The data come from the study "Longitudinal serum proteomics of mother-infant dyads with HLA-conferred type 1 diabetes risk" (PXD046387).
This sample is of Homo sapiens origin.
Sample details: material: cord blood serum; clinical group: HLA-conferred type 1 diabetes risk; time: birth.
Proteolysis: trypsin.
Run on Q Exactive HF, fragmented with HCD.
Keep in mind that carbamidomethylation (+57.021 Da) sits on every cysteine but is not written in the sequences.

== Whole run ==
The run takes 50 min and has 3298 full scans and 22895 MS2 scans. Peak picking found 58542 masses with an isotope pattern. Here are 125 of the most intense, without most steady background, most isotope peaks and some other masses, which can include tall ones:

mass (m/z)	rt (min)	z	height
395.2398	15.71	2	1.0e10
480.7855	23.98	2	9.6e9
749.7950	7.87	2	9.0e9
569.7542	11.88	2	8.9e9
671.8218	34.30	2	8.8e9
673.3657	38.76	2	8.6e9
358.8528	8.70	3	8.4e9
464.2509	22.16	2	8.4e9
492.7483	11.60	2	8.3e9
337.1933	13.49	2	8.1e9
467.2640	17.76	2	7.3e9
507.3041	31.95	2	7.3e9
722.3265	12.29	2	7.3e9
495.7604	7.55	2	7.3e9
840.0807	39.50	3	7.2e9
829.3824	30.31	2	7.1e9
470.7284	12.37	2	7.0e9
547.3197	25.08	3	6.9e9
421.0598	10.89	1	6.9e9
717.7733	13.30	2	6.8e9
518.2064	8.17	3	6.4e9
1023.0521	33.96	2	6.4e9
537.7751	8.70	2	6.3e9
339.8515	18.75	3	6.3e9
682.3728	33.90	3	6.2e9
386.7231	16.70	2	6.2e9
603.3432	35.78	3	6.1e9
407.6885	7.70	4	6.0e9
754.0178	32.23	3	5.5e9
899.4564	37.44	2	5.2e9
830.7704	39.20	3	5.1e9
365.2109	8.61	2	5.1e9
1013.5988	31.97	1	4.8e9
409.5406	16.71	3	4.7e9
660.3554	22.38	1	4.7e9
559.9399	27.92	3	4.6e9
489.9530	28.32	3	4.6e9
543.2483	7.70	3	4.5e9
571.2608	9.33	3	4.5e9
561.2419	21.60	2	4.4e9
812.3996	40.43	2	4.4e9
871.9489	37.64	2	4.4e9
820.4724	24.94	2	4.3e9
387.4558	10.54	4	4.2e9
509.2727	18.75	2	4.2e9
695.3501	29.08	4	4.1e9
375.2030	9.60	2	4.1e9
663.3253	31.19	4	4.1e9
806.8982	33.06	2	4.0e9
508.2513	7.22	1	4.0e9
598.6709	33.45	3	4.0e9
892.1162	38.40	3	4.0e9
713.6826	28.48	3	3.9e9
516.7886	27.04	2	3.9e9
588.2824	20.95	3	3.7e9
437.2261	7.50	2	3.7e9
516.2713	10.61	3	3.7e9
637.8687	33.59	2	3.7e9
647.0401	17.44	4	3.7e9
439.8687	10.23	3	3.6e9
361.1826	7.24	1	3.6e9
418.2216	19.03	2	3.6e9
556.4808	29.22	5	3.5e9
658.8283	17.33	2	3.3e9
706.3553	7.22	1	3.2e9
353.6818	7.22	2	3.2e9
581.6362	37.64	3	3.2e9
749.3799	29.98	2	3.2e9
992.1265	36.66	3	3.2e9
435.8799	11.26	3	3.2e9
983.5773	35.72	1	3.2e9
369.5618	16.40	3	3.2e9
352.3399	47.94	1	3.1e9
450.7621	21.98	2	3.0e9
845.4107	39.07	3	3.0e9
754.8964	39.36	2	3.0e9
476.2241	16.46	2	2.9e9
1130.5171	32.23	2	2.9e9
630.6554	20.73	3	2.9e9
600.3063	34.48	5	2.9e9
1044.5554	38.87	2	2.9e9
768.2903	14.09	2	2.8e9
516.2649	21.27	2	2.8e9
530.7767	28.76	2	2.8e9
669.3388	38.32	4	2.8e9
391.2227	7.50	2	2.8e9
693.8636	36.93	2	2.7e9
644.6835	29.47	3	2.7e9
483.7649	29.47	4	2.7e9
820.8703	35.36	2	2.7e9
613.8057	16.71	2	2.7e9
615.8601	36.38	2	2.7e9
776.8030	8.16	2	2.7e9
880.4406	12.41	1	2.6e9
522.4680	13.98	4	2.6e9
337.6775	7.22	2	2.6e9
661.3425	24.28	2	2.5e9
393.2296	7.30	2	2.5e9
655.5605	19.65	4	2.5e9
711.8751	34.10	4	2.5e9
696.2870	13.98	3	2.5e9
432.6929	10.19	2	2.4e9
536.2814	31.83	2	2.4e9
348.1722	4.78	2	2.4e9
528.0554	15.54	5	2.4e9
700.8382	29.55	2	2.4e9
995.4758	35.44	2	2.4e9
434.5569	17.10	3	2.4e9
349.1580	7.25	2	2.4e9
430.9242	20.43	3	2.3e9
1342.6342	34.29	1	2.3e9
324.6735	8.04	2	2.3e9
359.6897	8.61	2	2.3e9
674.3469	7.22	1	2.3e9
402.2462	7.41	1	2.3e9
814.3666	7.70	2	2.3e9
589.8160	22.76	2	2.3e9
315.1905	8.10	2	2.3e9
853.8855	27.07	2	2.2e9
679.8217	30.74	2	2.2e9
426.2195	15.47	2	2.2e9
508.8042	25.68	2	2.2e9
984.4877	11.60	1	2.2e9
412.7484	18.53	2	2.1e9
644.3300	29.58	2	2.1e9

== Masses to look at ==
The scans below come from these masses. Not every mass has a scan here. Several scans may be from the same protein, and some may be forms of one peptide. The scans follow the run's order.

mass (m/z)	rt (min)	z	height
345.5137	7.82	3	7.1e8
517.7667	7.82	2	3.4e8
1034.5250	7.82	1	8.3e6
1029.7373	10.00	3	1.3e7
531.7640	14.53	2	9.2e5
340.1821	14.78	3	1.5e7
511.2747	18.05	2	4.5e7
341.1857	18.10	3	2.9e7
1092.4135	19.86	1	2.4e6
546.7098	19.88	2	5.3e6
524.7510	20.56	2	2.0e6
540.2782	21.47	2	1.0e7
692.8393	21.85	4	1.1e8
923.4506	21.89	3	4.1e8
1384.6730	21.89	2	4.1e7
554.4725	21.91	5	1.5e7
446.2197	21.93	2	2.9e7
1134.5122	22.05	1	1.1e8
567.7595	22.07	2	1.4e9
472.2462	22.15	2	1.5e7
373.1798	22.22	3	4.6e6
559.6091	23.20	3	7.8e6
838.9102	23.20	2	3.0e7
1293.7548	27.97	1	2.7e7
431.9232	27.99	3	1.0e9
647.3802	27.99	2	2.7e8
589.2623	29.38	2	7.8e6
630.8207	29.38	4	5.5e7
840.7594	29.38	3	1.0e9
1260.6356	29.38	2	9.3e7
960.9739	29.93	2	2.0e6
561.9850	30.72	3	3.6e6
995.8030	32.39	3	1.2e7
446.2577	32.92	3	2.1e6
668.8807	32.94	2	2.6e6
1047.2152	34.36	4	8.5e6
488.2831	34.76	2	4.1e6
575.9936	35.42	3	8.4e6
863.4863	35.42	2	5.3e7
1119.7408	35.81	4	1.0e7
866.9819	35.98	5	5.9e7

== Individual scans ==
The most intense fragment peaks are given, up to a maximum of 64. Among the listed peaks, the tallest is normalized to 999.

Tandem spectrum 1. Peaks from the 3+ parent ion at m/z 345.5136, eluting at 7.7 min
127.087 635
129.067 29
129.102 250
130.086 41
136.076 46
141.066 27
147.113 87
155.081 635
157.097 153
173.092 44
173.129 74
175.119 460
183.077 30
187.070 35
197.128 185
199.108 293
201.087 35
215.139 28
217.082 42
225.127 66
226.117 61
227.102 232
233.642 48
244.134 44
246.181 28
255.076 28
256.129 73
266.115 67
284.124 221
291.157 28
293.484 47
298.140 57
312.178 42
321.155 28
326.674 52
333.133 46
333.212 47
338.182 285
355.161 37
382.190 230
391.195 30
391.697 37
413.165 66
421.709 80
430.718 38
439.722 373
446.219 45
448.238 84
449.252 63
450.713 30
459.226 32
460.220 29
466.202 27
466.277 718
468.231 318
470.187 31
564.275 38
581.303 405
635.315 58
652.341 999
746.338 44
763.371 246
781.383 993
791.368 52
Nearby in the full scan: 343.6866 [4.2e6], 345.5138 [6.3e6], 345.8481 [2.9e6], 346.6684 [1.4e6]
Peaks accounted for: [(175.12, "y1"), (338.18, "y2"), (466.28, "y3"), (233.64, "y3++"), (581.30, "y4"), (291.16, "y4++"), (652.34, "y5"), (326.67, "y5++"), (781.38, "y6"), (391.20, "y6++"), (439.72, "y7++"), (293.48, "y7+++"), (468.23, "y8++"), (157.10, "b2"), (321.16, "y2-NH3"), (449.25, "y3-NH3"), (225.13, "y3-NH3++"), (564.28, "y4-NH3"), (635.32, "y5-NH3"), (763.37, "y6-H2O"), (382.19, "y6-H2O++"), (459.23, "y8-H2O++"), (421.71, "b8-H2O++"), (129.10, "a2"), (127.09, "internal GP-CO"), (155.08, "internal GP"), (173.09, "internal EA-CO"), (183.08, "internal EA-H2O"), (187.07, "internal AD"), (199.11, "internal PE-CO"), (201.09, "internal EA"), (227.10, "internal PE"), (266.12, "internal GPE-H2O"), (284.12, "internal GPE"), (298.14, "internal PEA"), (355.16, "internal GPEA"), (413.17, "internal PEAD"), (136.08, "immonium Y")]
Putative peptide: VGPEADKYR
Confidence in the match: 0.99
Source protein: Fibrinogen gamma chain (FGG, P02679)

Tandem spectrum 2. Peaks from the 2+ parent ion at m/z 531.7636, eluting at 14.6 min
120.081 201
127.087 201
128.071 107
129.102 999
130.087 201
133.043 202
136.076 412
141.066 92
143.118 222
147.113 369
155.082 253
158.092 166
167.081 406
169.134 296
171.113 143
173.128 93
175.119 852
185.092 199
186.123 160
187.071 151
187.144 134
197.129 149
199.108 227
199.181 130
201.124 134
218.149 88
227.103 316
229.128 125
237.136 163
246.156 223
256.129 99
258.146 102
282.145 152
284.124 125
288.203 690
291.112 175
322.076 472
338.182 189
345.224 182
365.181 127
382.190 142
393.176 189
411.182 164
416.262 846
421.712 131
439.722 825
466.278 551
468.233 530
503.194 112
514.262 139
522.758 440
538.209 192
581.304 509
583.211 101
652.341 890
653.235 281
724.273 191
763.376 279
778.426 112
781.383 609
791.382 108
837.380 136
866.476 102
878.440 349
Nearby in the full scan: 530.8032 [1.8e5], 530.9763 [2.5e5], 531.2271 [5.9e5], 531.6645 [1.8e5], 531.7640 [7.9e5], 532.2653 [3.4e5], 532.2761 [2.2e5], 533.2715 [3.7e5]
Compared with scan 1, this peptide measures about 27.99 Da heavier. Recurring here: that scan's y1, y2, y3, y4, y5, y6, y7++ and y8++. Moved by the same mass: that scan's b2 to 185.09.
Peaks accounted for: [(175.12, "y1"), (338.18, "y2"), (466.28, "y3"), (581.30, "y4"), (652.34, "y5"), (781.38, "y6"), (878.44, "y7"), (439.72, "y7++"), (468.23, "y8++"), (128.07, "b1"), (185.09, "b2"), (282.15, "b3"), (411.18, "b4"), (158.09, "y1-NH3"), (763.38, "y6-H2O"), (382.19, "y6-H2O++"), (167.08, "b2-H2O"), (393.18, "b4-H2O"), (522.76, "p-H2O++"), (127.09, "internal GP-CO"), (155.08, "internal GP"), (187.07, "internal AD"), (199.11, "internal PE-CO"), (227.10, "internal PE"), (284.12, "internal GPE"), (136.08, "immonium Y")]
Putative peptide: [+27.9949]-VGPEADKYR
Confidence in the match: 0.90
Source protein: Fibrinogen gamma chain (FGG, P02679)

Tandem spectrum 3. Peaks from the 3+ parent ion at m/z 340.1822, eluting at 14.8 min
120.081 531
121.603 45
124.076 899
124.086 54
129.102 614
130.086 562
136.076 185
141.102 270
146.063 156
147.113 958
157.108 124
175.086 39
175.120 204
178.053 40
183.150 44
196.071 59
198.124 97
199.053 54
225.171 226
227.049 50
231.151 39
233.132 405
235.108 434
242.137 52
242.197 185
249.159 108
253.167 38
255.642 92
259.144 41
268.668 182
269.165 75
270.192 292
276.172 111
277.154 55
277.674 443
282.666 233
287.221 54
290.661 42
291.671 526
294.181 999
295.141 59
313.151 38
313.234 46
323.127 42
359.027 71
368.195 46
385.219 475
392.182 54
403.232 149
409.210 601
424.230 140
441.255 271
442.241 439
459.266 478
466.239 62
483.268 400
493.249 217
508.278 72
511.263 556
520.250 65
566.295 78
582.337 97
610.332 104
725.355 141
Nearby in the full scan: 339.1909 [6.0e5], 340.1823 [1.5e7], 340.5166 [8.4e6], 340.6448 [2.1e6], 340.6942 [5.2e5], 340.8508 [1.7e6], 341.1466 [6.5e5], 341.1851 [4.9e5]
Peaks accounted for: [(147.11, "y1"), (294.18, "y2"), (409.21, "y3"), (508.28, "y4"), (270.19, "b2"), (385.22, "b3"), (442.24, "b4"), (511.26, "b5"), (610.33, "b6"), (725.36, "b7"), (129.10, "y1-H2O"), (130.09, "y1-NH3"), (276.17, "y2-H2O"), (277.15, "y2-NH3"), (392.18, "y3-NH3"), (253.17, "b2-NH3"), (368.20, "b3-NH3"), (424.23, "b4-H2O"), (493.25, "b5-H2O"), (242.20, "a2"), (483.27, "a5"), (582.34, "a6"), (120.08, "immonium F")]
Putative peptide: RLDGS[-18.0106]VDFK
Confidence in the match: 0.85
Source protein: Fibrinogen gamma chain (FGG, P02679)

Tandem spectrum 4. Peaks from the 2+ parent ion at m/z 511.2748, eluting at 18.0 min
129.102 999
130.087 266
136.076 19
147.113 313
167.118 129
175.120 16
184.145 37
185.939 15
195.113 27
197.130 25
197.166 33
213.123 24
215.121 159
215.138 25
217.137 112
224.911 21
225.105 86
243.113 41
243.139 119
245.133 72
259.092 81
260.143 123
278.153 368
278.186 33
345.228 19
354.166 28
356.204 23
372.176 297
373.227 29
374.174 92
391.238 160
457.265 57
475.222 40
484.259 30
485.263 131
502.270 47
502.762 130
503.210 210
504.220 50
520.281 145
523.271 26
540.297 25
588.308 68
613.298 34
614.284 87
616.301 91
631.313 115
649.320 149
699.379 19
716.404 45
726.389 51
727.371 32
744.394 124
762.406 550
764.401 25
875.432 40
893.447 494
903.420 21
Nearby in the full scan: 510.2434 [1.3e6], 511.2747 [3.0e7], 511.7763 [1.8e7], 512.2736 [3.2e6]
Peaks accounted for: [(147.11, "y1"), (278.15, "y2"), (391.24, "y3"), (520.28, "y4"), (649.32, "y5"), (762.41, "y6"), (893.45, "y7"), (260.14, "b2"), (373.23, "b3"), (502.27, "b4"), (631.31, "b5"), (744.39, "b6"), (875.43, "b7"), (129.10, "y1-H2O"), (130.09, "y1-NH3"), (356.20, "b3-NH3"), (484.26, "b4-H2O"), (613.30, "b5-H2O"), (614.28, "b5-NH3"), (726.39, "b6-H2O"), (727.37, "b6-NH3"), (716.40, "a6"), (502.76, "p-NH3++"), (217.14, "internal ML-CO"), (245.13, "internal ML"), (259.09, "internal EE"), (354.17, "internal LEE-H2O"), (372.18, "internal LEE"), (374.17, "internal MLE"), (485.26, "internal LEEI")]
Putative peptide: KMLEEIMK
Confidence in the match: 0.99
Source protein: Fibrinogen gamma chain (FGG, P02679)

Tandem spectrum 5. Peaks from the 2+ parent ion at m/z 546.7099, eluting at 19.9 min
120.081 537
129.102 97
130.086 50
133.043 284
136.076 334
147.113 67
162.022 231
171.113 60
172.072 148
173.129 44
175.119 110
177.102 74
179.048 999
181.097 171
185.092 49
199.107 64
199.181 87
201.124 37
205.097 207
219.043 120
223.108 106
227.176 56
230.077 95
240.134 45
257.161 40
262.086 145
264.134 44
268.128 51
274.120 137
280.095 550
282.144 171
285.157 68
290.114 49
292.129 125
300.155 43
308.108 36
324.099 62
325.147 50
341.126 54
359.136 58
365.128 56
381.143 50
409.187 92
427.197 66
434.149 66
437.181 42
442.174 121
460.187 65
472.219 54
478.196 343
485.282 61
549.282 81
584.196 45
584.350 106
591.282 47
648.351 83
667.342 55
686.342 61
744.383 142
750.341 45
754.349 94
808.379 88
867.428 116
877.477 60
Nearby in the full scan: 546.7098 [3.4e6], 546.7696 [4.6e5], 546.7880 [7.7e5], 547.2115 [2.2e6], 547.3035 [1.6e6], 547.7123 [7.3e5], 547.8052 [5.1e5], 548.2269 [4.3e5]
Peaks accounted for: [(179.05, "y1"), (280.10, "y2"), (381.14, "y3"), (478.20, "y4"), (205.10, "b2"), (292.13, "b3"), (262.09, "y2-H2O"), (460.19, "y4-H2O"), (274.12, "b3-H2O"), (437.18, "b4-H2O"), (177.10, "a2"), (264.13, "a3"), (171.11, "internal PT-CO"), (181.10, "internal PT-H2O"), (199.11, "internal PT"), (282.14, "internal PTT-H2O"), (300.16, "internal PTT"), (324.10, "internal YC"), (341.13, "internal CPT-H2O"), (359.14, "internal CPT"), (120.08, "immonium F"), (133.04, "immonium C(cam)"), (136.08, "immonium Y")]
Putative peptide: FGSYCPTTC
Confidence in the match: 0.99
Source protein: Fibrinogen gamma chain (FGG, P02679)

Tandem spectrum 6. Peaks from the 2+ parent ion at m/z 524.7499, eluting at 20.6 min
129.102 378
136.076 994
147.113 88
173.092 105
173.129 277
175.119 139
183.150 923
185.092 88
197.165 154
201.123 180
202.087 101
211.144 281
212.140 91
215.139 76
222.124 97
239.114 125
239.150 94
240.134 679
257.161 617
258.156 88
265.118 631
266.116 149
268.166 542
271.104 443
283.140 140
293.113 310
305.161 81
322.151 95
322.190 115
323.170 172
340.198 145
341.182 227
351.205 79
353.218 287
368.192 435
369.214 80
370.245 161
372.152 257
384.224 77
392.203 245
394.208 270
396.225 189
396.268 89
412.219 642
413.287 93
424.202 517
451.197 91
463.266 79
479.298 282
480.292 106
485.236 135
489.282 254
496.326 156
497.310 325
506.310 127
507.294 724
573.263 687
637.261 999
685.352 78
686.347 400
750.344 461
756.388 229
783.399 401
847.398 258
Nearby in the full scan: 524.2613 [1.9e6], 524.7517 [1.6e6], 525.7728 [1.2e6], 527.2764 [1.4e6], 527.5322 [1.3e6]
Peaks accounted for: [(271.10, "y2"), (372.15, "y3"), (485.24, "y4"), (685.35, "y6"), (756.39, "y7"), (293.11, "b2"), (265.12, "a2"), (136.08, "immonium Y")]
Putative peptide: YEASILTHD
Confidence in the match: 0.80
Source protein: Fibrinogen gamma chain (FGG, P02679), if the peptide is right

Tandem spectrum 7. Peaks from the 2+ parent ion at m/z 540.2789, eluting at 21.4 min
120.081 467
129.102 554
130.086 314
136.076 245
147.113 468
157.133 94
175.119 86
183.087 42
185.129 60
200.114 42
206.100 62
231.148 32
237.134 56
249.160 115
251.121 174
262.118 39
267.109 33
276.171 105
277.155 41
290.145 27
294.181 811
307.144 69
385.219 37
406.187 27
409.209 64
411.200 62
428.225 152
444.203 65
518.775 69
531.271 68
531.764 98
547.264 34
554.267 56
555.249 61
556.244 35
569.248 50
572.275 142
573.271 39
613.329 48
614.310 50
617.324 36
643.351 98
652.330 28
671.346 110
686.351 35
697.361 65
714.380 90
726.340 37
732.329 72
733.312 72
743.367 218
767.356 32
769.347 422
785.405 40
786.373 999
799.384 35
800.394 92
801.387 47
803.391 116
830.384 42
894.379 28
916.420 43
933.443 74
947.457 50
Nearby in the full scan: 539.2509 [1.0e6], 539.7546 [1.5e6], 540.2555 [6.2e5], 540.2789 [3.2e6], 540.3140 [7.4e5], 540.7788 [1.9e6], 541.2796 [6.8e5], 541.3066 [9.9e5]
Compared with scan 3, the neutral mass is about 61.02 Da heavier. Recurring here: that scan's y1, y2 and y3. Shifted by that mass: that scan's b5 to 572.28, b6 to 671.35, b7 to 786.37.
Peaks accounted for: [(147.11, "y1"), (294.18, "y2"), (409.21, "y3"), (652.33, "y6"), (767.36, "y7"), (200.11, "b1"), (428.23, "b3"), (572.28, "b5"), (671.35, "b6"), (786.37, "b7"), (933.44, "b8"), (129.10, "y1-H2O"), (130.09, "y1-NH3"), (276.17, "y2-H2O"), (277.16, "y2-NH3"), (411.20, "b3-NH3"), (554.27, "b5-H2O"), (555.25, "b5-NH3"), (769.35, "b7-NH3"), (916.42, "b8-NH3"), (643.35, "a6"), (531.27, "p-H2O++"), (531.76, "p-NH3++"), (120.08, "immonium F")]
Putative peptide: [+43.0058]-RLDGSVDFK
Confidence in the match: 0.90
Source protein: Fibrinogen gamma chain (FGG, P02679)

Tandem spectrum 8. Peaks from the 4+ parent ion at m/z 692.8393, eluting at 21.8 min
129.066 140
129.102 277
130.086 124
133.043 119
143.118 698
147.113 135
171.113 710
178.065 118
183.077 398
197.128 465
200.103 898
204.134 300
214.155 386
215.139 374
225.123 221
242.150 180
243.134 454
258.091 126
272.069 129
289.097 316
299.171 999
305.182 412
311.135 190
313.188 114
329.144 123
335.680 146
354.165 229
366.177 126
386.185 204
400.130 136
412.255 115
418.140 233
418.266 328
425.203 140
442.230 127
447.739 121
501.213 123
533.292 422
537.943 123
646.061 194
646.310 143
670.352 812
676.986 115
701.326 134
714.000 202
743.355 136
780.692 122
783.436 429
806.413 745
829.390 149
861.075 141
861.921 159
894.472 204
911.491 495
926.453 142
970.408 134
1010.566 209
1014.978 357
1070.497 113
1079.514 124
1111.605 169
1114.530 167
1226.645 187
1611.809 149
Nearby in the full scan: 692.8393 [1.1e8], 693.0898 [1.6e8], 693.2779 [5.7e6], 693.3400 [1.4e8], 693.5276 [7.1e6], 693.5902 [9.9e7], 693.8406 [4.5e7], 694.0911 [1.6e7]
Peaks accounted for: [(147.11, "y1"), (204.13, "y2"), (305.18, "y3"), (418.27, "y4"), (533.29, "y5"), (670.35, "y6"), (335.68, "y6++"), (783.44, "y7"), (911.49, "y8"), (1010.57, "y9"), (1111.61, "y10"), (1226.65, "y11"), (1611.81, "y14"), (806.41, "y14++"), (537.94, "y14+++"), (1014.98, "y17++"), (676.99, "y17+++"), (1114.53, "y19++"), (743.36, "y19+++"), (171.11, "b2"), (299.17, "b3"), (412.26, "b4"), (129.10, "y1-H2O"), (130.09, "y1-NH3"), (894.47, "y8-NH3"), (447.74, "y8-NH3++"), (861.92, "y15-H2O++"), (926.45, "y16-NH3++"), (1070.50, "y18-NH3++"), (143.12, "a2"), (197.13, "internal IT-H2O"), (200.10, "internal AQ"), (214.16, "internal QL-CO"), (215.14, "internal IT"), (225.12, "internal LE-H2O"), (242.15, "internal QL"), (243.13, "internal LE"), (258.09, "internal PC"), (289.10, "internal QC"), (311.14, "internal EAQ-H2O"), (313.19, "internal AQL"), (329.14, "internal EAQ"), (366.18, "internal IHD"), (386.19, "internal PCK"), (400.13, "internal CQE-H2O"), (418.14, "internal CQE"), (442.23, "internal AQLE"), (501.21, "internal PCKD"), (701.33, "internal PCKDTV"), (133.04, "immonium C(cam)")]
Putative peptide: VAQLEAQCQEPCKDTVQIHDITGK
Confidence in the match: 0.99
Source protein: Fibrinogen gamma chain (FGG, P02679)

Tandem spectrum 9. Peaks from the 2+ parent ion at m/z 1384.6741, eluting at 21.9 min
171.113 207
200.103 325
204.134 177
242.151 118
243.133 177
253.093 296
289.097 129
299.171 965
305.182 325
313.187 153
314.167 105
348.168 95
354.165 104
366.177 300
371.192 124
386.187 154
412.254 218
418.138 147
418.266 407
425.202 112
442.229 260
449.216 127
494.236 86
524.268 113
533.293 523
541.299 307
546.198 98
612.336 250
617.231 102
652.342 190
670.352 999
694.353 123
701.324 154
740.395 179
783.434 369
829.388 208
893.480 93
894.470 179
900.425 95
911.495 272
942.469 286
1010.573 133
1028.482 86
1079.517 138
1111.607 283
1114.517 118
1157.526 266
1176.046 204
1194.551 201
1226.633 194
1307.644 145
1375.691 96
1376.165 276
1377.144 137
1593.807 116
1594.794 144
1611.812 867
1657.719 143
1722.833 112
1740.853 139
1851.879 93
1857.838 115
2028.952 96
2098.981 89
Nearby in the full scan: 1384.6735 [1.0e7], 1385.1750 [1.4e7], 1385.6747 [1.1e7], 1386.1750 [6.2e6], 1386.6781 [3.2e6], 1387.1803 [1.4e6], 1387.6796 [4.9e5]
The same neutral mass as scan 8, in a different charge state and at about the same time. Recurring here: that scan's y6, y7, y8, y9, y10, y11, y14 and y19++.
Peaks accounted for: [(204.13, "y2"), (305.18, "y3"), (418.27, "y4"), (533.29, "y5"), (670.35, "y6"), (783.43, "y7"), (911.50, "y8"), (1010.57, "y9"), (1111.61, "y10"), (1226.63, "y11"), (1611.81, "y14"), (1740.85, "y15"), (2028.95, "y17"), (1114.52, "y19++"), (171.11, "b2"), (299.17, "b3"), (412.25, "b4"), (541.30, "b5"), (612.34, "b6"), (740.40, "b7"), (900.43, "b8"), (1028.48, "b9"), (1157.53, "b10"), (1657.72, "b14"), (1857.84, "b16"), (2098.98, "b18"), (1176.05, "b20++"), (652.34, "y6-H2O"), (893.48, "y8-H2O"), (894.47, "y8-NH3"), (1593.81, "y14-H2O"), (1594.79, "y14-NH3"), (1722.83, "y15-H2O"), (1851.88, "y16-NH3"), (524.27, "b5-NH3"), (1376.17, "p-NH3++"), (200.10, "internal AQ"), (242.15, "internal QL"), (243.13, "internal LE"), (253.09, "internal HD"), (289.10, "internal QC"), (313.19, "internal AQL"), (366.18, "internal IHD"), (371.19, "internal QLE"), (386.19, "internal PCK"), (418.14, "internal CQE"), (442.23, "internal AQLE"), (494.24, "internal QIHD"), (546.20, "internal QCQE"), (701.32, "internal PCKDTV")]
Putative peptide: VAQLEAQCQEPCKDTVQIHDITGK
Confidence in the match: 0.99
Source protein: Fibrinogen gamma chain (FGG, P02679)

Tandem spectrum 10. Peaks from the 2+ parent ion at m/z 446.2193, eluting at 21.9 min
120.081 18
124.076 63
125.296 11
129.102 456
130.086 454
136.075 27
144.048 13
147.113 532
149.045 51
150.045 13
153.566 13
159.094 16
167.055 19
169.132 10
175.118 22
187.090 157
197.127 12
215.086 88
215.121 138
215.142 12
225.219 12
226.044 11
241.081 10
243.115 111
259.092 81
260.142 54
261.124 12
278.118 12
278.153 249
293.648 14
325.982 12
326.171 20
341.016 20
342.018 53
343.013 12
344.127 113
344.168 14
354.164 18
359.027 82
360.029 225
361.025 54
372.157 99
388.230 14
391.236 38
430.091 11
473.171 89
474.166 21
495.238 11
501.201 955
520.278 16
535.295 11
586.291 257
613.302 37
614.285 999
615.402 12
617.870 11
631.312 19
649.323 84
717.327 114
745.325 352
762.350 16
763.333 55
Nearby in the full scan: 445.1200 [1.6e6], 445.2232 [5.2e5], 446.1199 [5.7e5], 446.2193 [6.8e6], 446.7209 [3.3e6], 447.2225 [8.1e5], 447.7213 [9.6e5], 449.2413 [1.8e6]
Compared with scan 4, the neutral mass is about 130.11 Da lighter. Shared peaks include that scan's y1, y2, y3 and y4. Shifted by that mass: that scan's b4 to 372.16 (b3 here), b5 to 501.20 (b4 here), b6 to 614.29 (b5 here), b7 to 745.33 (b6 here).
Peaks accounted for: [(147.11, "y1"), (278.15, "y2"), (391.24, "y3"), (520.28, "y4"), (631.31, "y5"), (261.12, "b2"), (372.16, "b3"), (501.20, "b4"), (614.29, "b5"), (745.33, "b6"), (129.10, "y1-H2O"), (130.09, "y1-NH3"), (260.14, "y2-H2O"), (613.30, "y5-H2O"), (197.13, "b2-CH4SO"), (243.12, "b2-H2O"), (586.29, "a5"), (717.33, "a6"), (241.08, "internal E[-18.0106]E"), (354.16, "internal LE[-18.0106]E")]
Putative peptide: M[+15.9949]LE[-18.0106]EIMK
Confidence in the match: 0.65
Source protein: Fibrinogen gamma chain (FGG, P02679), if the peptide is right

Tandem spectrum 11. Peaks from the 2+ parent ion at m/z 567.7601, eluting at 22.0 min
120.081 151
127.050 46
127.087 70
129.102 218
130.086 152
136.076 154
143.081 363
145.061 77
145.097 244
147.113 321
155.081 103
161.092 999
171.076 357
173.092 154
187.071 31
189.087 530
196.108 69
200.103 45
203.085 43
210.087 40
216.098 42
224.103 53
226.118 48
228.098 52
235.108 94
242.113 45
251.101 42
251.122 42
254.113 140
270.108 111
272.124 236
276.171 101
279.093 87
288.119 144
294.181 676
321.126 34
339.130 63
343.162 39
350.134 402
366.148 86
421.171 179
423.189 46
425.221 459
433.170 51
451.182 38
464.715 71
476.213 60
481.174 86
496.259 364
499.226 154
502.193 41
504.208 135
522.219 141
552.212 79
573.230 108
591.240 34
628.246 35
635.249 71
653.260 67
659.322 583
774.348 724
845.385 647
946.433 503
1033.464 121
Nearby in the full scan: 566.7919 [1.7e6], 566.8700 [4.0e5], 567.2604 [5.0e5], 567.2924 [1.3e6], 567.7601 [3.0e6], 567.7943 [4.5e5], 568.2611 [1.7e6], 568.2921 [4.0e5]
Peaks accounted for: [(147.11, "y1"), (294.18, "y2"), (425.22, "y3"), (496.26, "y4"), (659.32, "y5"), (774.35, "y6"), (845.39, "y7"), (946.43, "y8"), (1033.46, "y9"), (189.09, "b2"), (129.10, "y1-H2O"), (130.09, "y1-NH3"), (276.17, "y2-H2O"), (464.72, "y8-H2O++"), (171.08, "b2-H2O"), (272.12, "b3-H2O"), (343.16, "b4-H2O"), (161.09, "a2"), (145.10, "internal TA-CO"), (155.08, "internal TA-H2O"), (173.09, "internal TA"), (187.07, "internal AD"), (203.09, "internal AM"), (235.11, "internal YA"), (270.11, "internal TAD-H2O"), (288.12, "internal TAD"), (350.13, "internal ADY"), (366.15, "internal YAM"), (421.17, "internal ADYA"), (451.18, "internal TADY"), (481.17, "internal DYAM"), (120.08, "immonium F"), (136.08, "immonium Y")]
Putative peptide: TSTADYAMFK
Confidence in the match: 0.99
Source protein: Fibrinogen gamma chain (FGG, P02679)

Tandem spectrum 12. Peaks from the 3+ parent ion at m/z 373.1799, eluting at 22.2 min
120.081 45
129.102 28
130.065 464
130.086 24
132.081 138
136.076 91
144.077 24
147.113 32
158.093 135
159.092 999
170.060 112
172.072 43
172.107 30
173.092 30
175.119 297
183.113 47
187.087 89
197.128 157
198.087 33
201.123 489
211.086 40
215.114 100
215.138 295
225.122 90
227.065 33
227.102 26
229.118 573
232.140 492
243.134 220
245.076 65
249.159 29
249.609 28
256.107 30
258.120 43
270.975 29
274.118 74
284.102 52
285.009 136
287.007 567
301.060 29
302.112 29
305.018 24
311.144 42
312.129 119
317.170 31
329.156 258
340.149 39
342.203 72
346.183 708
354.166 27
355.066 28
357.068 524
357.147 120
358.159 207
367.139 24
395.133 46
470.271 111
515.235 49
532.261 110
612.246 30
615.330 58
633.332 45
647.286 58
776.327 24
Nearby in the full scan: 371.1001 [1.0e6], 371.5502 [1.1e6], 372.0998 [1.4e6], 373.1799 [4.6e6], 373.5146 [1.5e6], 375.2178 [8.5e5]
Peaks accounted for: [(175.12, "y1"), (232.14, "y2"), (346.18, "y3"), (532.26, "y4"), (647.29, "y5"), (776.33, "y6"), (229.12, "b2"), (342.20, "b3"), (158.09, "y1-NH3"), (215.11, "y2-NH3"), (329.16, "y3-NH3"), (515.24, "y4-NH3"), (258.12, "y4-NH3++"), (201.12, "a2"), (144.08, "internal NG-CO"), (172.07, "internal NG"), (215.14, "internal EL-CO"), (225.12, "internal EL-H2O"), (227.07, "internal ED-H2O"), (243.13, "internal EL"), (245.08, "internal ED"), (274.12, "internal DW-CO"), (302.11, "internal DW"), (340.15, "internal LED-H2O"), (358.16, "internal LED"), (159.09, "immonium W")]
Putative peptide: VELEDWNGR
Confidence in the match: 0.99
Source protein: Fibrinogen gamma chain (FGG, P02679)

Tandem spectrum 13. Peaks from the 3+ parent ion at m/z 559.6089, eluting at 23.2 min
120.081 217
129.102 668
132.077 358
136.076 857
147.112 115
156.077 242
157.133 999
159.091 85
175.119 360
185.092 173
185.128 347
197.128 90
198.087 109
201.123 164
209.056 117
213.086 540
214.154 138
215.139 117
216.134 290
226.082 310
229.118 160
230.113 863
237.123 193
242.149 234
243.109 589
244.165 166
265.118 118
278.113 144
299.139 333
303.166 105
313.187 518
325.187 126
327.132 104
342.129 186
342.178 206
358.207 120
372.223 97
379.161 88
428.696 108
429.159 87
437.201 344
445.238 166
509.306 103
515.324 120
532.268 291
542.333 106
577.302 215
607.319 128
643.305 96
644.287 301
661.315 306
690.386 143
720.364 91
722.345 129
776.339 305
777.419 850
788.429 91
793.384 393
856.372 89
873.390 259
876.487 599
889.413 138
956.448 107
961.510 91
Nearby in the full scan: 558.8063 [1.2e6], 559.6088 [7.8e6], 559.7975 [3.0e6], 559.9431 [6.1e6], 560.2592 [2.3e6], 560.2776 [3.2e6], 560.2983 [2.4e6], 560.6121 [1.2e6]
Peaks accounted for: [(230.11, "y2"), (358.21, "y3"), (445.24, "y4"), (532.27, "y5"), (661.32, "y6"), (776.34, "y7"), (873.39, "y8"), (437.20, "y8++"), (185.13, "b2"), (313.19, "b3"), (690.39, "b6"), (213.09, "y2-NH3"), (643.31, "y6-H2O"), (644.29, "y6-NH3"), (856.37, "y8-NH3"), (509.31, "b5-H2O"), (157.13, "a2"), (197.13, "internal LT-H2O"), (214.15, "internal IQ-CO"), (215.14, "internal LT"), (216.13, "internal SK"), (237.12, "internal TY-CO"), (242.15, "internal IQ"), (265.12, "internal TY"), (278.11, "internal YN"), (303.17, "internal SSK"), (327.13, "internal NPD"), (342.13, "internal PDE"), (379.16, "internal TYN"), (429.16, "internal PDES"), (136.08, "immonium Y")]
Putative peptide: AIQLTYNPDESSKPN
Confidence in the match: 0.99
Source protein: Fibrinogen gamma chain (FGG, P02679)

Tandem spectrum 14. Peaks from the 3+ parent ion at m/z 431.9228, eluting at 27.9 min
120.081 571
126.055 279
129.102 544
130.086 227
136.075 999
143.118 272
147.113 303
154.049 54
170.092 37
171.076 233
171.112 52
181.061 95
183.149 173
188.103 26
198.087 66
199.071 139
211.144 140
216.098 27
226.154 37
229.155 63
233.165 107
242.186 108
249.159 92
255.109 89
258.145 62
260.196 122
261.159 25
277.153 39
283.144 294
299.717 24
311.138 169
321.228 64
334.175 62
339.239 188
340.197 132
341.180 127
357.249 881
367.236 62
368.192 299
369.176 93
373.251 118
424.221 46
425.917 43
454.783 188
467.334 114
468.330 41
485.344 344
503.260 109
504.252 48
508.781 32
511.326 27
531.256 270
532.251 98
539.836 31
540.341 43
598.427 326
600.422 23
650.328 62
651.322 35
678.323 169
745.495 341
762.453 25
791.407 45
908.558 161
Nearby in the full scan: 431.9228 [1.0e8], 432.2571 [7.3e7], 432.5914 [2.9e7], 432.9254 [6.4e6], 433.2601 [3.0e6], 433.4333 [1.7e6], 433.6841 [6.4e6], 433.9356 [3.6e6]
Peaks accounted for: [(147.11, "y1"), (260.20, "y2"), (357.25, "y3"), (485.34, "y4"), (598.43, "y5"), (299.72, "y5++"), (745.50, "y6"), (373.25, "y6++"), (908.56, "y7"), (454.78, "y7++"), (511.33, "y8++"), (539.84, "y9++"), (216.10, "b2"), (129.10, "y1-H2O"), (130.09, "y1-NH3"), (242.19, "y2-H2O"), (339.24, "y3-H2O"), (467.33, "y4-H2O"), (198.09, "b2-H2O"), (199.07, "b2-NH3"), (255.11, "b3-H2O"), (368.19, "b4-H2O"), (369.18, "b4-NH3"), (531.26, "b5-H2O"), (678.32, "b6-H2O"), (791.41, "b7-H2O"), (508.78, "b9-H2O++"), (188.10, "a2"), (425.92, "p-H2O+++"), (143.12, "internal GL-CO"), (171.11, "internal GL"), (183.15, "internal PL-CO"), (211.14, "internal PL"), (226.15, "internal KP"), (233.17, "internal FI-CO"), (249.16, "internal LY-CO"), (258.15, "internal SGL"), (261.16, "internal FI"), (277.15, "internal LY"), (283.14, "internal YF-CO"), (311.14, "internal YF"), (334.18, "internal GLY"), (424.22, "internal LYF"), (120.08, "immonium F"), (136.08, "immonium Y")]
Putative peptide: QSGLYFIKPLK
Confidence in the match: 0.99
Source protein: Fibrinogen gamma chain (FGG, P02679)

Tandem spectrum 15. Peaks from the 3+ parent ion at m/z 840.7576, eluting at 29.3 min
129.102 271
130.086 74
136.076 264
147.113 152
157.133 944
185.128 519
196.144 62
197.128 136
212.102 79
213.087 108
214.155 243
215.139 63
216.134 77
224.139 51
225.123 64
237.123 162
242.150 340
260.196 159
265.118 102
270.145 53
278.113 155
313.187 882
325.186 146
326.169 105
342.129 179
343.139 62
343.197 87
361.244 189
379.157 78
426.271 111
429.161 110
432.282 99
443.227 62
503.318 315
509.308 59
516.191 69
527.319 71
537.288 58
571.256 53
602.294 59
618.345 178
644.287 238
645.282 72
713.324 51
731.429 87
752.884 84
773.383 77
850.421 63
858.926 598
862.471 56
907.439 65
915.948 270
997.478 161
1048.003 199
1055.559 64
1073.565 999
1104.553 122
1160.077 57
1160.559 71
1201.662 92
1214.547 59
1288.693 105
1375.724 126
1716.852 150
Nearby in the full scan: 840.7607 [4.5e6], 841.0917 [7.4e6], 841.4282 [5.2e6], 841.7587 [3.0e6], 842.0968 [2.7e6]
Relative to scan 13, this peptide measures about 843.45 Da heavier. The peaks in common include scan 13's b2 and b3. Moved by the same mass: that scan's y2 to 1073.57 (y10 here), y3 to 1201.66 (y11 here), y4 to 1288.69 (y12 here), y5 to 1375.72 (y13 here), y8 to 1716.85 (y16 here).
Peaks accounted for: [(147.11, "y1"), (260.20, "y2"), (361.24, "y3"), (432.28, "y4"), (503.32, "y5"), (618.35, "y6"), (731.43, "y7"), (862.47, "y8"), (1073.57, "y10"), (537.29, "y10++"), (1201.66, "y11"), (1288.69, "y12"), (1375.72, "y13"), (752.88, "y14++"), (1716.85, "y16"), (858.93, "y16++"), (915.95, "y17++"), (997.48, "y18++"), (1048.00, "y19++"), (1104.55, "y20++"), (185.13, "b2"), (313.19, "b3"), (426.27, "b4"), (527.32, "b5"), (129.10, "y1-H2O"), (130.09, "y1-NH3"), (1055.56, "y10-H2O"), (850.42, "y16-NH3++"), (907.44, "y17-NH3++"), (509.31, "b5-H2O"), (157.13, "a2"), (197.13, "internal LT-H2O"), (212.10, "internal NP"), (213.09, "internal PD"), (214.16, "internal IQ-CO"), (215.14, "internal LT"), (216.13, "internal SK"), (237.12, "internal TY-CO"), (242.15, "internal IQ"), (265.12, "internal TY"), (278.11, "internal YN"), (325.19, "internal QLT-H2O"), (342.13, "internal PDE"), (343.20, "internal QLT"), (429.16, "internal PDES"), (516.19, "internal PDESS"), (571.26, "internal PNMID"), (644.29, "internal PDESSK"), (136.08, "immonium Y")]
Putative peptide: AIQLTYNPDESSKPNMIDAATLK
Confidence in the match: 0.99
Source protein: Fibrinogen gamma chain (FGG, P02679)

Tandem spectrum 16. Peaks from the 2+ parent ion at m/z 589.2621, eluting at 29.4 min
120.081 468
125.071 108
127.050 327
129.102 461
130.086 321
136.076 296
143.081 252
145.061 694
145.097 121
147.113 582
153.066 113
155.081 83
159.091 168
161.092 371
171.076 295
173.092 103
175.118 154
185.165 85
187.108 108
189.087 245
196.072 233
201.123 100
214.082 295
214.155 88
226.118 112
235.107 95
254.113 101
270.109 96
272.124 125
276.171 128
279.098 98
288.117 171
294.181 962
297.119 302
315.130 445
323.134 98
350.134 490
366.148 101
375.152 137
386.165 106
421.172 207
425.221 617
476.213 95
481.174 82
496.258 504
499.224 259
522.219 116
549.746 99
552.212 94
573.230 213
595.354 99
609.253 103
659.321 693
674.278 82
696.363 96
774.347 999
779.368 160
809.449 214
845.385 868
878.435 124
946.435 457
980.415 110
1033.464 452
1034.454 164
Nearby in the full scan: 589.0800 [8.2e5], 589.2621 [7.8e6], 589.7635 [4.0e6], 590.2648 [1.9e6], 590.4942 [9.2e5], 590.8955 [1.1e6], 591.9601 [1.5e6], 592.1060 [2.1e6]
Compared with scan 11, this peptide measures about 43.00 Da heavier. The peaks in common include that scan's y2, y3, y4, y5, y6, y7, y8 and y9.
Peaks accounted for: [(147.11, "y1"), (294.18, "y2"), (425.22, "y3"), (496.26, "y4"), (659.32, "y5"), (774.35, "y6"), (845.39, "y7"), (946.44, "y8"), (1033.46, "y9"), (145.06, "b1"), (129.10, "y1-H2O"), (130.09, "y1-NH3"), (276.17, "y2-H2O"), (214.08, "b2-H2O"), (315.13, "b3-H2O"), (386.17, "b4-H2O"), (145.10, "internal TA-CO"), (155.08, "internal TA-H2O"), (161.09, "internal ST-CO"), (171.08, "internal ST-H2O"), (173.09, "internal TA"), (189.09, "internal ST"), (235.11, "internal YA"), (270.11, "internal TAD-H2O"), (279.10, "internal DY"), (288.12, "internal TAD"), (350.13, "internal ADY"), (366.15, "internal YAM"), (375.15, "internal STAD"), (421.17, "internal ADYA"), (481.17, "internal DYAM"), (120.08, "immonium F"), (136.08, "immonium Y")]
Putative peptide: [+43.0058]-TSTADYAMFK
Confidence in the match: 0.90
Source protein: Fibrinogen gamma chain (FGG, P02679)

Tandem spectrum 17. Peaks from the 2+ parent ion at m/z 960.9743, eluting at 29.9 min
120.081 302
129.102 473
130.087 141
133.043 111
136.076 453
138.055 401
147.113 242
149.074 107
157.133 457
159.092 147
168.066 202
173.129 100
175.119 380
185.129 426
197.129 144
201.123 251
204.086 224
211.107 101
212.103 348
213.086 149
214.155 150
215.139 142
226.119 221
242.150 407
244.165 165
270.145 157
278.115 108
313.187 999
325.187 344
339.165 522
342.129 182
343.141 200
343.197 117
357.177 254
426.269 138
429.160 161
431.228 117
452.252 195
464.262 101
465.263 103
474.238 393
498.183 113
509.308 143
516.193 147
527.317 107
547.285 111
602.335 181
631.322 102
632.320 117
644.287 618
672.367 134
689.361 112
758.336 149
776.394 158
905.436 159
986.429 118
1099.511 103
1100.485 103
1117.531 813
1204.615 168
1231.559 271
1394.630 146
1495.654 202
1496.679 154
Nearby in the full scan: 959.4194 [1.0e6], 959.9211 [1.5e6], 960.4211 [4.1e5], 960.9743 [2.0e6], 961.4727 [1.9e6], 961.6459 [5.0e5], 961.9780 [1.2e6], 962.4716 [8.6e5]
Against scan 13, this peptide measures about 244.13 Da heavier. Shared peaks include that scan's b2 and b3. Shifted by that mass: scan 13's y2 to 474.24 (y4 here), y3 to 602.34 (y5 here), y4 to 689.36 (y6 here), y5 to 776.39 (y7 here), y6 to 905.44 (y8 here).
Peaks accounted for: [(474.24, "y4"), (602.34, "y5"), (689.36, "y6"), (776.39, "y7"), (905.44, "y8"), (1117.53, "y10"), (1231.56, "y11"), (1394.63, "y12"), (1495.65, "y13"), (185.13, "b2"), (313.19, "b3"), (426.27, "b4"), (527.32, "b5"), (1099.51, "y10-H2O"), (1100.49, "y10-NH3"), (509.31, "b5-H2O"), (672.37, "b6-H2O"), (157.13, "a2"), (325.19, "internal QLT-H2O"), (342.13, "internal PDE"), (343.14, "internal PNM"), (343.20, "internal QLT"), (429.16, "internal PDES"), (516.19, "internal PDESS"), (644.29, "internal PDESSK"), (136.08, "immonium Y")]
Putative peptide: AIQLTYNPDESSKPNMI
Confidence in the match: 0.99
Source protein: Fibrinogen gamma chain (FGG, P02679)

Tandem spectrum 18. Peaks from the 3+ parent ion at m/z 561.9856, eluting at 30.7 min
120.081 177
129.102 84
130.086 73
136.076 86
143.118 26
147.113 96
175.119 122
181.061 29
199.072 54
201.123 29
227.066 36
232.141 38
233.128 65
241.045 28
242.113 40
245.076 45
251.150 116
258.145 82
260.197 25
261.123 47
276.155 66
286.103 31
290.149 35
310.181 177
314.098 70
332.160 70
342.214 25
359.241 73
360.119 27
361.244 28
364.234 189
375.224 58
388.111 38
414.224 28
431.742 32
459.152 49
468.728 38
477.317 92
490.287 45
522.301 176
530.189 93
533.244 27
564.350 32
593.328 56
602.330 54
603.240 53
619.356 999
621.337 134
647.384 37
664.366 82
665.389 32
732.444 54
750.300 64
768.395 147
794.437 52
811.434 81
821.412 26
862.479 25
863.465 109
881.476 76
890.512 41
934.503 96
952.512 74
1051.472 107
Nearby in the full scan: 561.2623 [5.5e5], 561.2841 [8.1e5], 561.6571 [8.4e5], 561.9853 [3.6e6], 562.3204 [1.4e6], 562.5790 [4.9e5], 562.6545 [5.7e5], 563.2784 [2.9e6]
Peaks accounted for: [(175.12, "y1"), (359.24, "y3"), (522.30, "y4"), (619.36, "y5"), (310.18, "y5++"), (732.44, "y6"), (890.51, "y8"), (251.15, "b2"), (364.23, "b3"), (477.32, "b4"), (564.35, "b5"), (665.39, "b6"), (794.44, "b7"), (881.48, "b8"), (952.51, "b9"), (342.21, "y3-NH3"), (602.33, "y5-NH3"), (647.38, "b6-H2O"), (863.47, "b8-H2O"), (934.50, "b9-H2O"), (201.12, "internal IS"), (233.13, "internal PY-CO"), (261.12, "internal PY"), (332.16, "internal PYA"), (136.08, "immonium Y")]
Putative peptide: IHLISTQ[+0.9840]SAIPYALR
Confidence in the match: 0.99
Source protein: Fibrinogen gamma chain (FGG, P02679)

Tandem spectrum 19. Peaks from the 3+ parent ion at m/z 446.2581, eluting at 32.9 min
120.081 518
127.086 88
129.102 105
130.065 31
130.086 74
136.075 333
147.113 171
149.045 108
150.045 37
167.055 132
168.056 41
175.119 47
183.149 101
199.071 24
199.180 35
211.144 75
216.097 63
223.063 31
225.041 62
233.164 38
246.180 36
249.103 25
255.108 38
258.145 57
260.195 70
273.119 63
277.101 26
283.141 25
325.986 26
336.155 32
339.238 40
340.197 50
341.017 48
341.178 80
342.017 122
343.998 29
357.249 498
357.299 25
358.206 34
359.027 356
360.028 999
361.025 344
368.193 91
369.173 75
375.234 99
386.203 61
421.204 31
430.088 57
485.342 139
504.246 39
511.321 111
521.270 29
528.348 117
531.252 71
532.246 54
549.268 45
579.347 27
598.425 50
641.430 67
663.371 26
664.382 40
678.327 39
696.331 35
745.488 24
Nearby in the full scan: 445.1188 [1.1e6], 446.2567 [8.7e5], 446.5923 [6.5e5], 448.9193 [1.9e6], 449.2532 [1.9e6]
Relative to scan 14, the neutral mass is about 43.01 Da heavier. Recurring here: scan 14's b2, y1, y2 and y3. Shifted by that mass: that scan's y4 to 528.35, y5 to 641.43.
Peaks accounted for: [(147.11, "y1"), (260.20, "y2"), (357.25, "y3"), (528.35, "y4"), (641.43, "y5"), (216.10, "b2"), (273.12, "b3"), (386.20, "b4"), (549.27, "b5"), (696.33, "b6"), (129.10, "y1-H2O"), (130.09, "y1-NH3"), (339.24, "y3-H2O"), (511.32, "y4-NH3"), (199.07, "b2-NH3"), (255.11, "b3-H2O"), (368.19, "b4-H2O"), (369.17, "b4-NH3"), (531.25, "b5-H2O"), (532.25, "b5-NH3"), (678.33, "b6-H2O"), (358.21, "a4"), (521.27, "a5"), (183.15, "internal PL-CO"), (211.14, "internal PL"), (258.15, "internal SGL"), (421.20, "internal SGLY"), (120.08, "immonium F"), (136.08, "immonium Y")]
Putative peptide: QSGLYFIK[+43.0058]PLK
Confidence in the match: 0.90
Source protein: Fibrinogen gamma chain (FGG, P02679)

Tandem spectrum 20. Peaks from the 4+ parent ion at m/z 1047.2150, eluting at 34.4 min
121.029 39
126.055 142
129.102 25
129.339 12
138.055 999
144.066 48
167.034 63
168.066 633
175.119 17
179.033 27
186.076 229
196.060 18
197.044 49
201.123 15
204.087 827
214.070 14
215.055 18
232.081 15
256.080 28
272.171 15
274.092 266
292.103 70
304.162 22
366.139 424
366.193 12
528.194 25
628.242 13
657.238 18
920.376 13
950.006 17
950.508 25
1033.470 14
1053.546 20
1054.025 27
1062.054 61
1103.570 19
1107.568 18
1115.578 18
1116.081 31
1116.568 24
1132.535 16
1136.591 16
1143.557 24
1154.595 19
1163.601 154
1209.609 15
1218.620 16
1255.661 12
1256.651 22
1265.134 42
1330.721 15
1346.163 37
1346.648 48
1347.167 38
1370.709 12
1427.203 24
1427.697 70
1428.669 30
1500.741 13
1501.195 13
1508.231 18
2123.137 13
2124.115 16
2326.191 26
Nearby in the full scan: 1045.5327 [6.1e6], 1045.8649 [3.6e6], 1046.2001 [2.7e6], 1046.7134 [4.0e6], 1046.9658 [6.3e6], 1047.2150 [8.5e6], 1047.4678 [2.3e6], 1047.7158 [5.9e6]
Peaks accounted for: no ion series assigned
Putative peptide: no reliable match

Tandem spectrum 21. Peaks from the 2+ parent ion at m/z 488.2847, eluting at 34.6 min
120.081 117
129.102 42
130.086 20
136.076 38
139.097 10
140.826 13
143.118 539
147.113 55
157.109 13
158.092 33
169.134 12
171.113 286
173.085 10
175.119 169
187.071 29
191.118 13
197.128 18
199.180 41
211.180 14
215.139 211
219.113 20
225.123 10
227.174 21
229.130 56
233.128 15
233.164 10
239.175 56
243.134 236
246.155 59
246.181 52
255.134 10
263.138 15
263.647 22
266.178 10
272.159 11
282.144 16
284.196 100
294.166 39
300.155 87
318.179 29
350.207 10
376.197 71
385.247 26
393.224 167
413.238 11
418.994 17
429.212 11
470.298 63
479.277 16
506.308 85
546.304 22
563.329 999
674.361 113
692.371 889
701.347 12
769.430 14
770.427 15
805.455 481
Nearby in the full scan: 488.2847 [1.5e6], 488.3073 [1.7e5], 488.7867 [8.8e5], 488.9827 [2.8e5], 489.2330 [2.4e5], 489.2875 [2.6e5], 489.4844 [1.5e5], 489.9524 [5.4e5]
Peaks accounted for: [(175.12, "y1"), (246.16, "y2"), (393.22, "y3"), (563.33, "y5"), (692.37, "y6"), (227.17, "b2"), (284.20, "b3"), (413.24, "b4"), (157.11, "y1-H2O"), (158.09, "y1-NH3"), (229.13, "y2-NH3"), (376.20, "y3-NH3"), (546.30, "y5-NH3"), (674.36, "y6-H2O"), (199.18, "a2"), (479.28, "p-H2O++"), (143.12, "internal IG-CO"), (171.11, "internal IG"), (187.07, "internal GE"), (191.12, "internal FA-CO"), (219.11, "internal FA"), (282.14, "internal IGE-H2O"), (300.16, "internal IGE"), (318.18, "internal AVF"), (120.08, "immonium F")]
Putative peptide: LIGEAVFAR
Confidence in the match: 0.99
Source protein: 6-phosphogluconate dehydrogenase, decarboxylating (PGD, P52209)

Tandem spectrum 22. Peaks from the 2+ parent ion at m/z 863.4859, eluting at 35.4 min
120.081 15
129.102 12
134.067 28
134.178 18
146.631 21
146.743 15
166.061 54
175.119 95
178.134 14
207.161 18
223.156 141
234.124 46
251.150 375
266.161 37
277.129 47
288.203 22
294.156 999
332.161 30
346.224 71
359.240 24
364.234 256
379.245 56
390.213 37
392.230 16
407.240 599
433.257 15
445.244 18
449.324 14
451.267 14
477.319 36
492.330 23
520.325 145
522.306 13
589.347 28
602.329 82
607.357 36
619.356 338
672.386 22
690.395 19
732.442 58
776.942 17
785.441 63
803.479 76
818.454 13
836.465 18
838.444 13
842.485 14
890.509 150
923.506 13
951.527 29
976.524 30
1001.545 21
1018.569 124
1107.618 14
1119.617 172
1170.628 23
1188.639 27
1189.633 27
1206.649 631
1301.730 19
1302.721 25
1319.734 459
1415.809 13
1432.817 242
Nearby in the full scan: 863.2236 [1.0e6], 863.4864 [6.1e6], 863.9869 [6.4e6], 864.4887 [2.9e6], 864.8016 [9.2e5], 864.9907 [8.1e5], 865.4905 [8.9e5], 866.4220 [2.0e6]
Compared with scan 18, this peptide measures about 42.02 Da heavier. Shared peaks include that scan's y1, y3, y4, y5, y6 and y8. Moved by the same mass: that scan's b7 to 836.47.
Peaks accounted for: [(175.12, "y1"), (288.20, "y2"), (359.24, "y3"), (522.31, "y4"), (619.36, "y5"), (732.44, "y6"), (803.48, "y7"), (890.51, "y8"), (1018.57, "y9"), (1119.62, "y10"), (1206.65, "y11"), (1319.73, "y12"), (1432.82, "y13"), (785.44, "y14++"), (294.16, "b2"), (407.24, "b3"), (520.33, "b4"), (607.36, "b5"), (836.47, "b7"), (1107.62, "b10"), (602.33, "y5-NH3"), (1001.55, "y9-NH3"), (1188.64, "y11-H2O"), (1189.63, "y11-NH3"), (1301.73, "y12-H2O"), (589.35, "b5-H2O"), (690.40, "b6-H2O"), (818.45, "b7-H2O"), (976.52, "b9-H2O"), (129.10, "a1"), (266.16, "a2"), (379.25, "a3"), (492.33, "a4"), (223.16, "internal HL-CO"), (251.15, "internal HL"), (332.16, "internal PYA"), (364.23, "internal HLI"), (445.24, "internal AIPY"), (451.27, "internal HLIS")]
Putative peptide: [+43.0058]-IHLISTQSAIPYALR
Confidence in the match: 0.90
Source protein: Fibrinogen gamma chain (FGG, P02679)

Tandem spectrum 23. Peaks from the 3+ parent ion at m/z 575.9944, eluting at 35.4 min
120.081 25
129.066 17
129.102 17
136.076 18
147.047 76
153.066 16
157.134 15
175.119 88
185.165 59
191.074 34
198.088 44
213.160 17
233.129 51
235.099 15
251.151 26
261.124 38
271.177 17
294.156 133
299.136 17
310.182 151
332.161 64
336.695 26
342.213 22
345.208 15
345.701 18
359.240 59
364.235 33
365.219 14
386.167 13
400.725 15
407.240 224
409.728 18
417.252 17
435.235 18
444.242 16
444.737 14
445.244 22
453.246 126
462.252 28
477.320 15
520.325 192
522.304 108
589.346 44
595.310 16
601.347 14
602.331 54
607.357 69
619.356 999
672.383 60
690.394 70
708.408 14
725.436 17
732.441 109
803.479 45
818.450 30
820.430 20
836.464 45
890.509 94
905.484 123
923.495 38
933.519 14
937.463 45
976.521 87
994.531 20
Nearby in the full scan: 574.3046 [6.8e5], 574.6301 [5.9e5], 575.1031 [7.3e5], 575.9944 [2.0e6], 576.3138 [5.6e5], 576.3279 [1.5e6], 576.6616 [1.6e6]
The same neutral mass as scan 22, at another charge and at about the same time. Shared peaks include scan 22's b7, y1, y3, y4, y5, y6, y7 and y8.
Peaks accounted for: [(175.12, "y1"), (359.24, "y3"), (522.30, "y4"), (619.36, "y5"), (310.18, "y5++"), (732.44, "y6"), (803.48, "y7"), (890.51, "y8"), (294.16, "b2"), (407.24, "b3"), (520.33, "b4"), (607.36, "b5"), (708.41, "b6"), (836.46, "b7"), (923.50, "b8"), (462.25, "b8++"), (994.53, "b9"), (271.18, "y2-NH3"), (342.21, "y3-NH3"), (602.33, "y5-NH3"), (595.31, "y11-NH3++"), (589.35, "b5-H2O"), (690.39, "b6-H2O"), (345.70, "b6-H2O++"), (818.45, "b7-H2O"), (409.73, "b7-H2O++"), (905.48, "b8-H2O"), (453.25, "b8-H2O++"), (976.52, "b9-H2O"), (129.10, "a1"), (233.13, "internal PY-CO"), (251.15, "internal HL"), (261.12, "internal PY"), (332.16, "internal PYA"), (364.24, "internal HLI"), (445.24, "internal AIPY"), (136.08, "immonium Y")]
Putative peptide: [+43.0058]-IHLISTQSAIPYALR
Confidence in the match: 0.85
Source protein: Fibrinogen gamma chain (FGG, P02679)

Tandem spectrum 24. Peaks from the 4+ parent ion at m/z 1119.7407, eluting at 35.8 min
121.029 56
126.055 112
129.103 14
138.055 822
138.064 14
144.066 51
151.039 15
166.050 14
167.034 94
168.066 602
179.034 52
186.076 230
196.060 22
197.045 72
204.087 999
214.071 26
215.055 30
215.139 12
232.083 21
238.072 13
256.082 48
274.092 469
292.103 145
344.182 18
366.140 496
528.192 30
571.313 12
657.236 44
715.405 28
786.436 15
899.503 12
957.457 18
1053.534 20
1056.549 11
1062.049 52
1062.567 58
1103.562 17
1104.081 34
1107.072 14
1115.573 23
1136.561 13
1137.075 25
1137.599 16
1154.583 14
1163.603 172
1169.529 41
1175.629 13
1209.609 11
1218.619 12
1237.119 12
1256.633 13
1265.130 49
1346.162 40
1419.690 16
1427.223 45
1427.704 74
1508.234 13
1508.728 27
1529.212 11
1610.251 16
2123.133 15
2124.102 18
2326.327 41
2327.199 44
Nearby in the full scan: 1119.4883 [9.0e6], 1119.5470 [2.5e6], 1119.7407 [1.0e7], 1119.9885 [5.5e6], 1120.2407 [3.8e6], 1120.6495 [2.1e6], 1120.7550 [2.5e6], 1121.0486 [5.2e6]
Peaks accounted for: no ion series assigned
Putative peptide: no reliable match

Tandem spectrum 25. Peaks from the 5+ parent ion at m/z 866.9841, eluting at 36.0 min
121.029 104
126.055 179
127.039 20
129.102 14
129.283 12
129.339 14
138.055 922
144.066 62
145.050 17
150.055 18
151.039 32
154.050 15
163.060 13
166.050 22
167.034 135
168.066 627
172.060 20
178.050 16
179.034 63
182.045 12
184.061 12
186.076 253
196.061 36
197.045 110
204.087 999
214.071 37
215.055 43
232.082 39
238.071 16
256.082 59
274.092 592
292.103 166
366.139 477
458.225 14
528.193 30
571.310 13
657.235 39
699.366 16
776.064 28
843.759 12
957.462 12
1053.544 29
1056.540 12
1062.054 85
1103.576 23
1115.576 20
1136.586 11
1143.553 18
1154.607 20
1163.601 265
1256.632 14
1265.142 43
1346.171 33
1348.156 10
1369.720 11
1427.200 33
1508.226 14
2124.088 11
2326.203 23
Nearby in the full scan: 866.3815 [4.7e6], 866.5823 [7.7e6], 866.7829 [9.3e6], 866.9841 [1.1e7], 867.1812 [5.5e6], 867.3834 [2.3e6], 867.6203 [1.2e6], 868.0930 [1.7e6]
Peaks accounted for: [(458.23, "b4"), (571.31, "b5"), (699.37, "b6"), (1143.55, "b10"), (1256.63, "b11"), (1369.72, "b12"), (129.10, "y1-H2O"), (138.06, "oxonium HexNAc fragment"), (144.07, "oxonium HexNAc fragment"), (168.07, "oxonium HexNAc-2H2O"), (186.08, "oxonium HexNAc-H2O"), (204.09, "oxonium HexNAc"), (274.09, "oxonium NeuAc-H2O"), (292.10, "oxonium NeuAc"), (366.14, "oxonium HexHexNAc"), (528.19, "oxonium Hex2HexNAc"), (657.24, "oxonium HexHexNAcNeuAc"), (776.06, "Y1+++"), (843.76, "Y2+++"), (1062.05, "Y0++"), (1163.60, "Y1++"), (1265.14, "Y2++")]
Putative peptide: VDKDLQSLEDILHQVENK carrying about 2206 Da of N-glycan of unsettled composition, taking the precursor as the M+2 isotope peak
Confidence in the match: 0.90
Source protein: Fibrinogen gamma chain (FGG, P02679)

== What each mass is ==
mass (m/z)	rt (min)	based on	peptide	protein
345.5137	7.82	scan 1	VGPEADKYR	FGG
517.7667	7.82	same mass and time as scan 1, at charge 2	VGPEADKYR	FGG
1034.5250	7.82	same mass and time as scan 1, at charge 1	VGPEADKYR	FGG
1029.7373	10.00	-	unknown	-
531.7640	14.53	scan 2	[+27.9949]-VGPEADKYR	FGG
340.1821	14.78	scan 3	RLDGS[-18.0106]VDFK	FGG
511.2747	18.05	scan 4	KMLEEIMK	FGG
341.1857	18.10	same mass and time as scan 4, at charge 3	KMLEEIMK	FGG
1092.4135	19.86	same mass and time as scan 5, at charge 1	FGSYCPTTC	FGG
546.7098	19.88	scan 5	FGSYCPTTC	FGG
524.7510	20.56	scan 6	YEASILTHD (uncertain)	FGG, if the peptide is right
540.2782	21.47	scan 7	[+43.0058]-RLDGSVDFK	FGG
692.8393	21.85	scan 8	VAQLEAQCQEPCKDTVQIHDITGK	FGG
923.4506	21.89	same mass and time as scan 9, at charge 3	VAQLEAQCQEPCKDTVQIHDITGK	FGG
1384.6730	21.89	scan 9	VAQLEAQCQEPCKDTVQIHDITGK	FGG
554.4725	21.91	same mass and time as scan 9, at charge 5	VAQLEAQCQEPCKDTVQIHDITGK	FGG
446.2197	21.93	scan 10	M[+15.9949]LE[-18.0106]EIMK (uncertain)	FGG, if the peptide is right
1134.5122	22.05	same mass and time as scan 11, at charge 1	TSTADYAMFK	FGG
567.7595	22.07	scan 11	TSTADYAMFK	FGG
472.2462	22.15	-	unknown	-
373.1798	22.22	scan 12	VELEDWNGR	FGG
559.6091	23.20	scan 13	AIQLTYNPDESSKPN	FGG
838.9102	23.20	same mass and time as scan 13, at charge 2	AIQLTYNPDESSKPN	FGG
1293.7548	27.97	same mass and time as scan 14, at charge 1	QSGLYFIKPLK	FGG
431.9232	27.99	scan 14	QSGLYFIKPLK	FGG
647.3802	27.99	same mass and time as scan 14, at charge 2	QSGLYFIKPLK	FGG
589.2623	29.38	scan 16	[+43.0058]-TSTADYAMFK	FGG
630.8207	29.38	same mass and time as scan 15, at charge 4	AIQLTYNPDESSKPNMIDAATLK	FGG
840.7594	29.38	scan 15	AIQLTYNPDESSKPNMIDAATLK	FGG
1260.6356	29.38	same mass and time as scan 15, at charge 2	AIQLTYNPDESSKPNMIDAATLK	FGG
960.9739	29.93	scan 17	AIQLTYNPDESSKPNMI	FGG
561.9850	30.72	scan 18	IHLISTQ[+0.9840]SAIPYALR	FGG
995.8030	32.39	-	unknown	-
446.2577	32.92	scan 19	QSGLYFIK[+43.0058]PLK	FGG
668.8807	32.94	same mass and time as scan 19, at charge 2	QSGLYFIK[+43.0058]PLK	FGG
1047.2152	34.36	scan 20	unknown	-
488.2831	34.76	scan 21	LIGEAVFAR	PGD
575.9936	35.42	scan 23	[+43.0058]-IHLISTQSAIPYALR	FGG
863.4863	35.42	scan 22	[+43.0058]-IHLISTQSAIPYALR	FGG
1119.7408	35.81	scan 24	unknown	-
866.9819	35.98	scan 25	VDKDLQSLEDILHQVENK with an N-glycan of about 2206 Da, composition not settled, taking the precursor as the M+2 isotope peak	FGG

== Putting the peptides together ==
- Scans 1, 2, 3, 4, 5, 7, 8, 9, 11, 12, 13, 14, 15, 16, 17, 18, 19, 22, 23 and 25: 13 peptides of Fibrinogen gamma chain (FGG, P02679). These scans cover residues 41-49, 62-79, 89-111, 114-121, 154-177, 189-199, 223-231 and 259-301 of its 453 residues. Scans 6 and 10 may belong here too.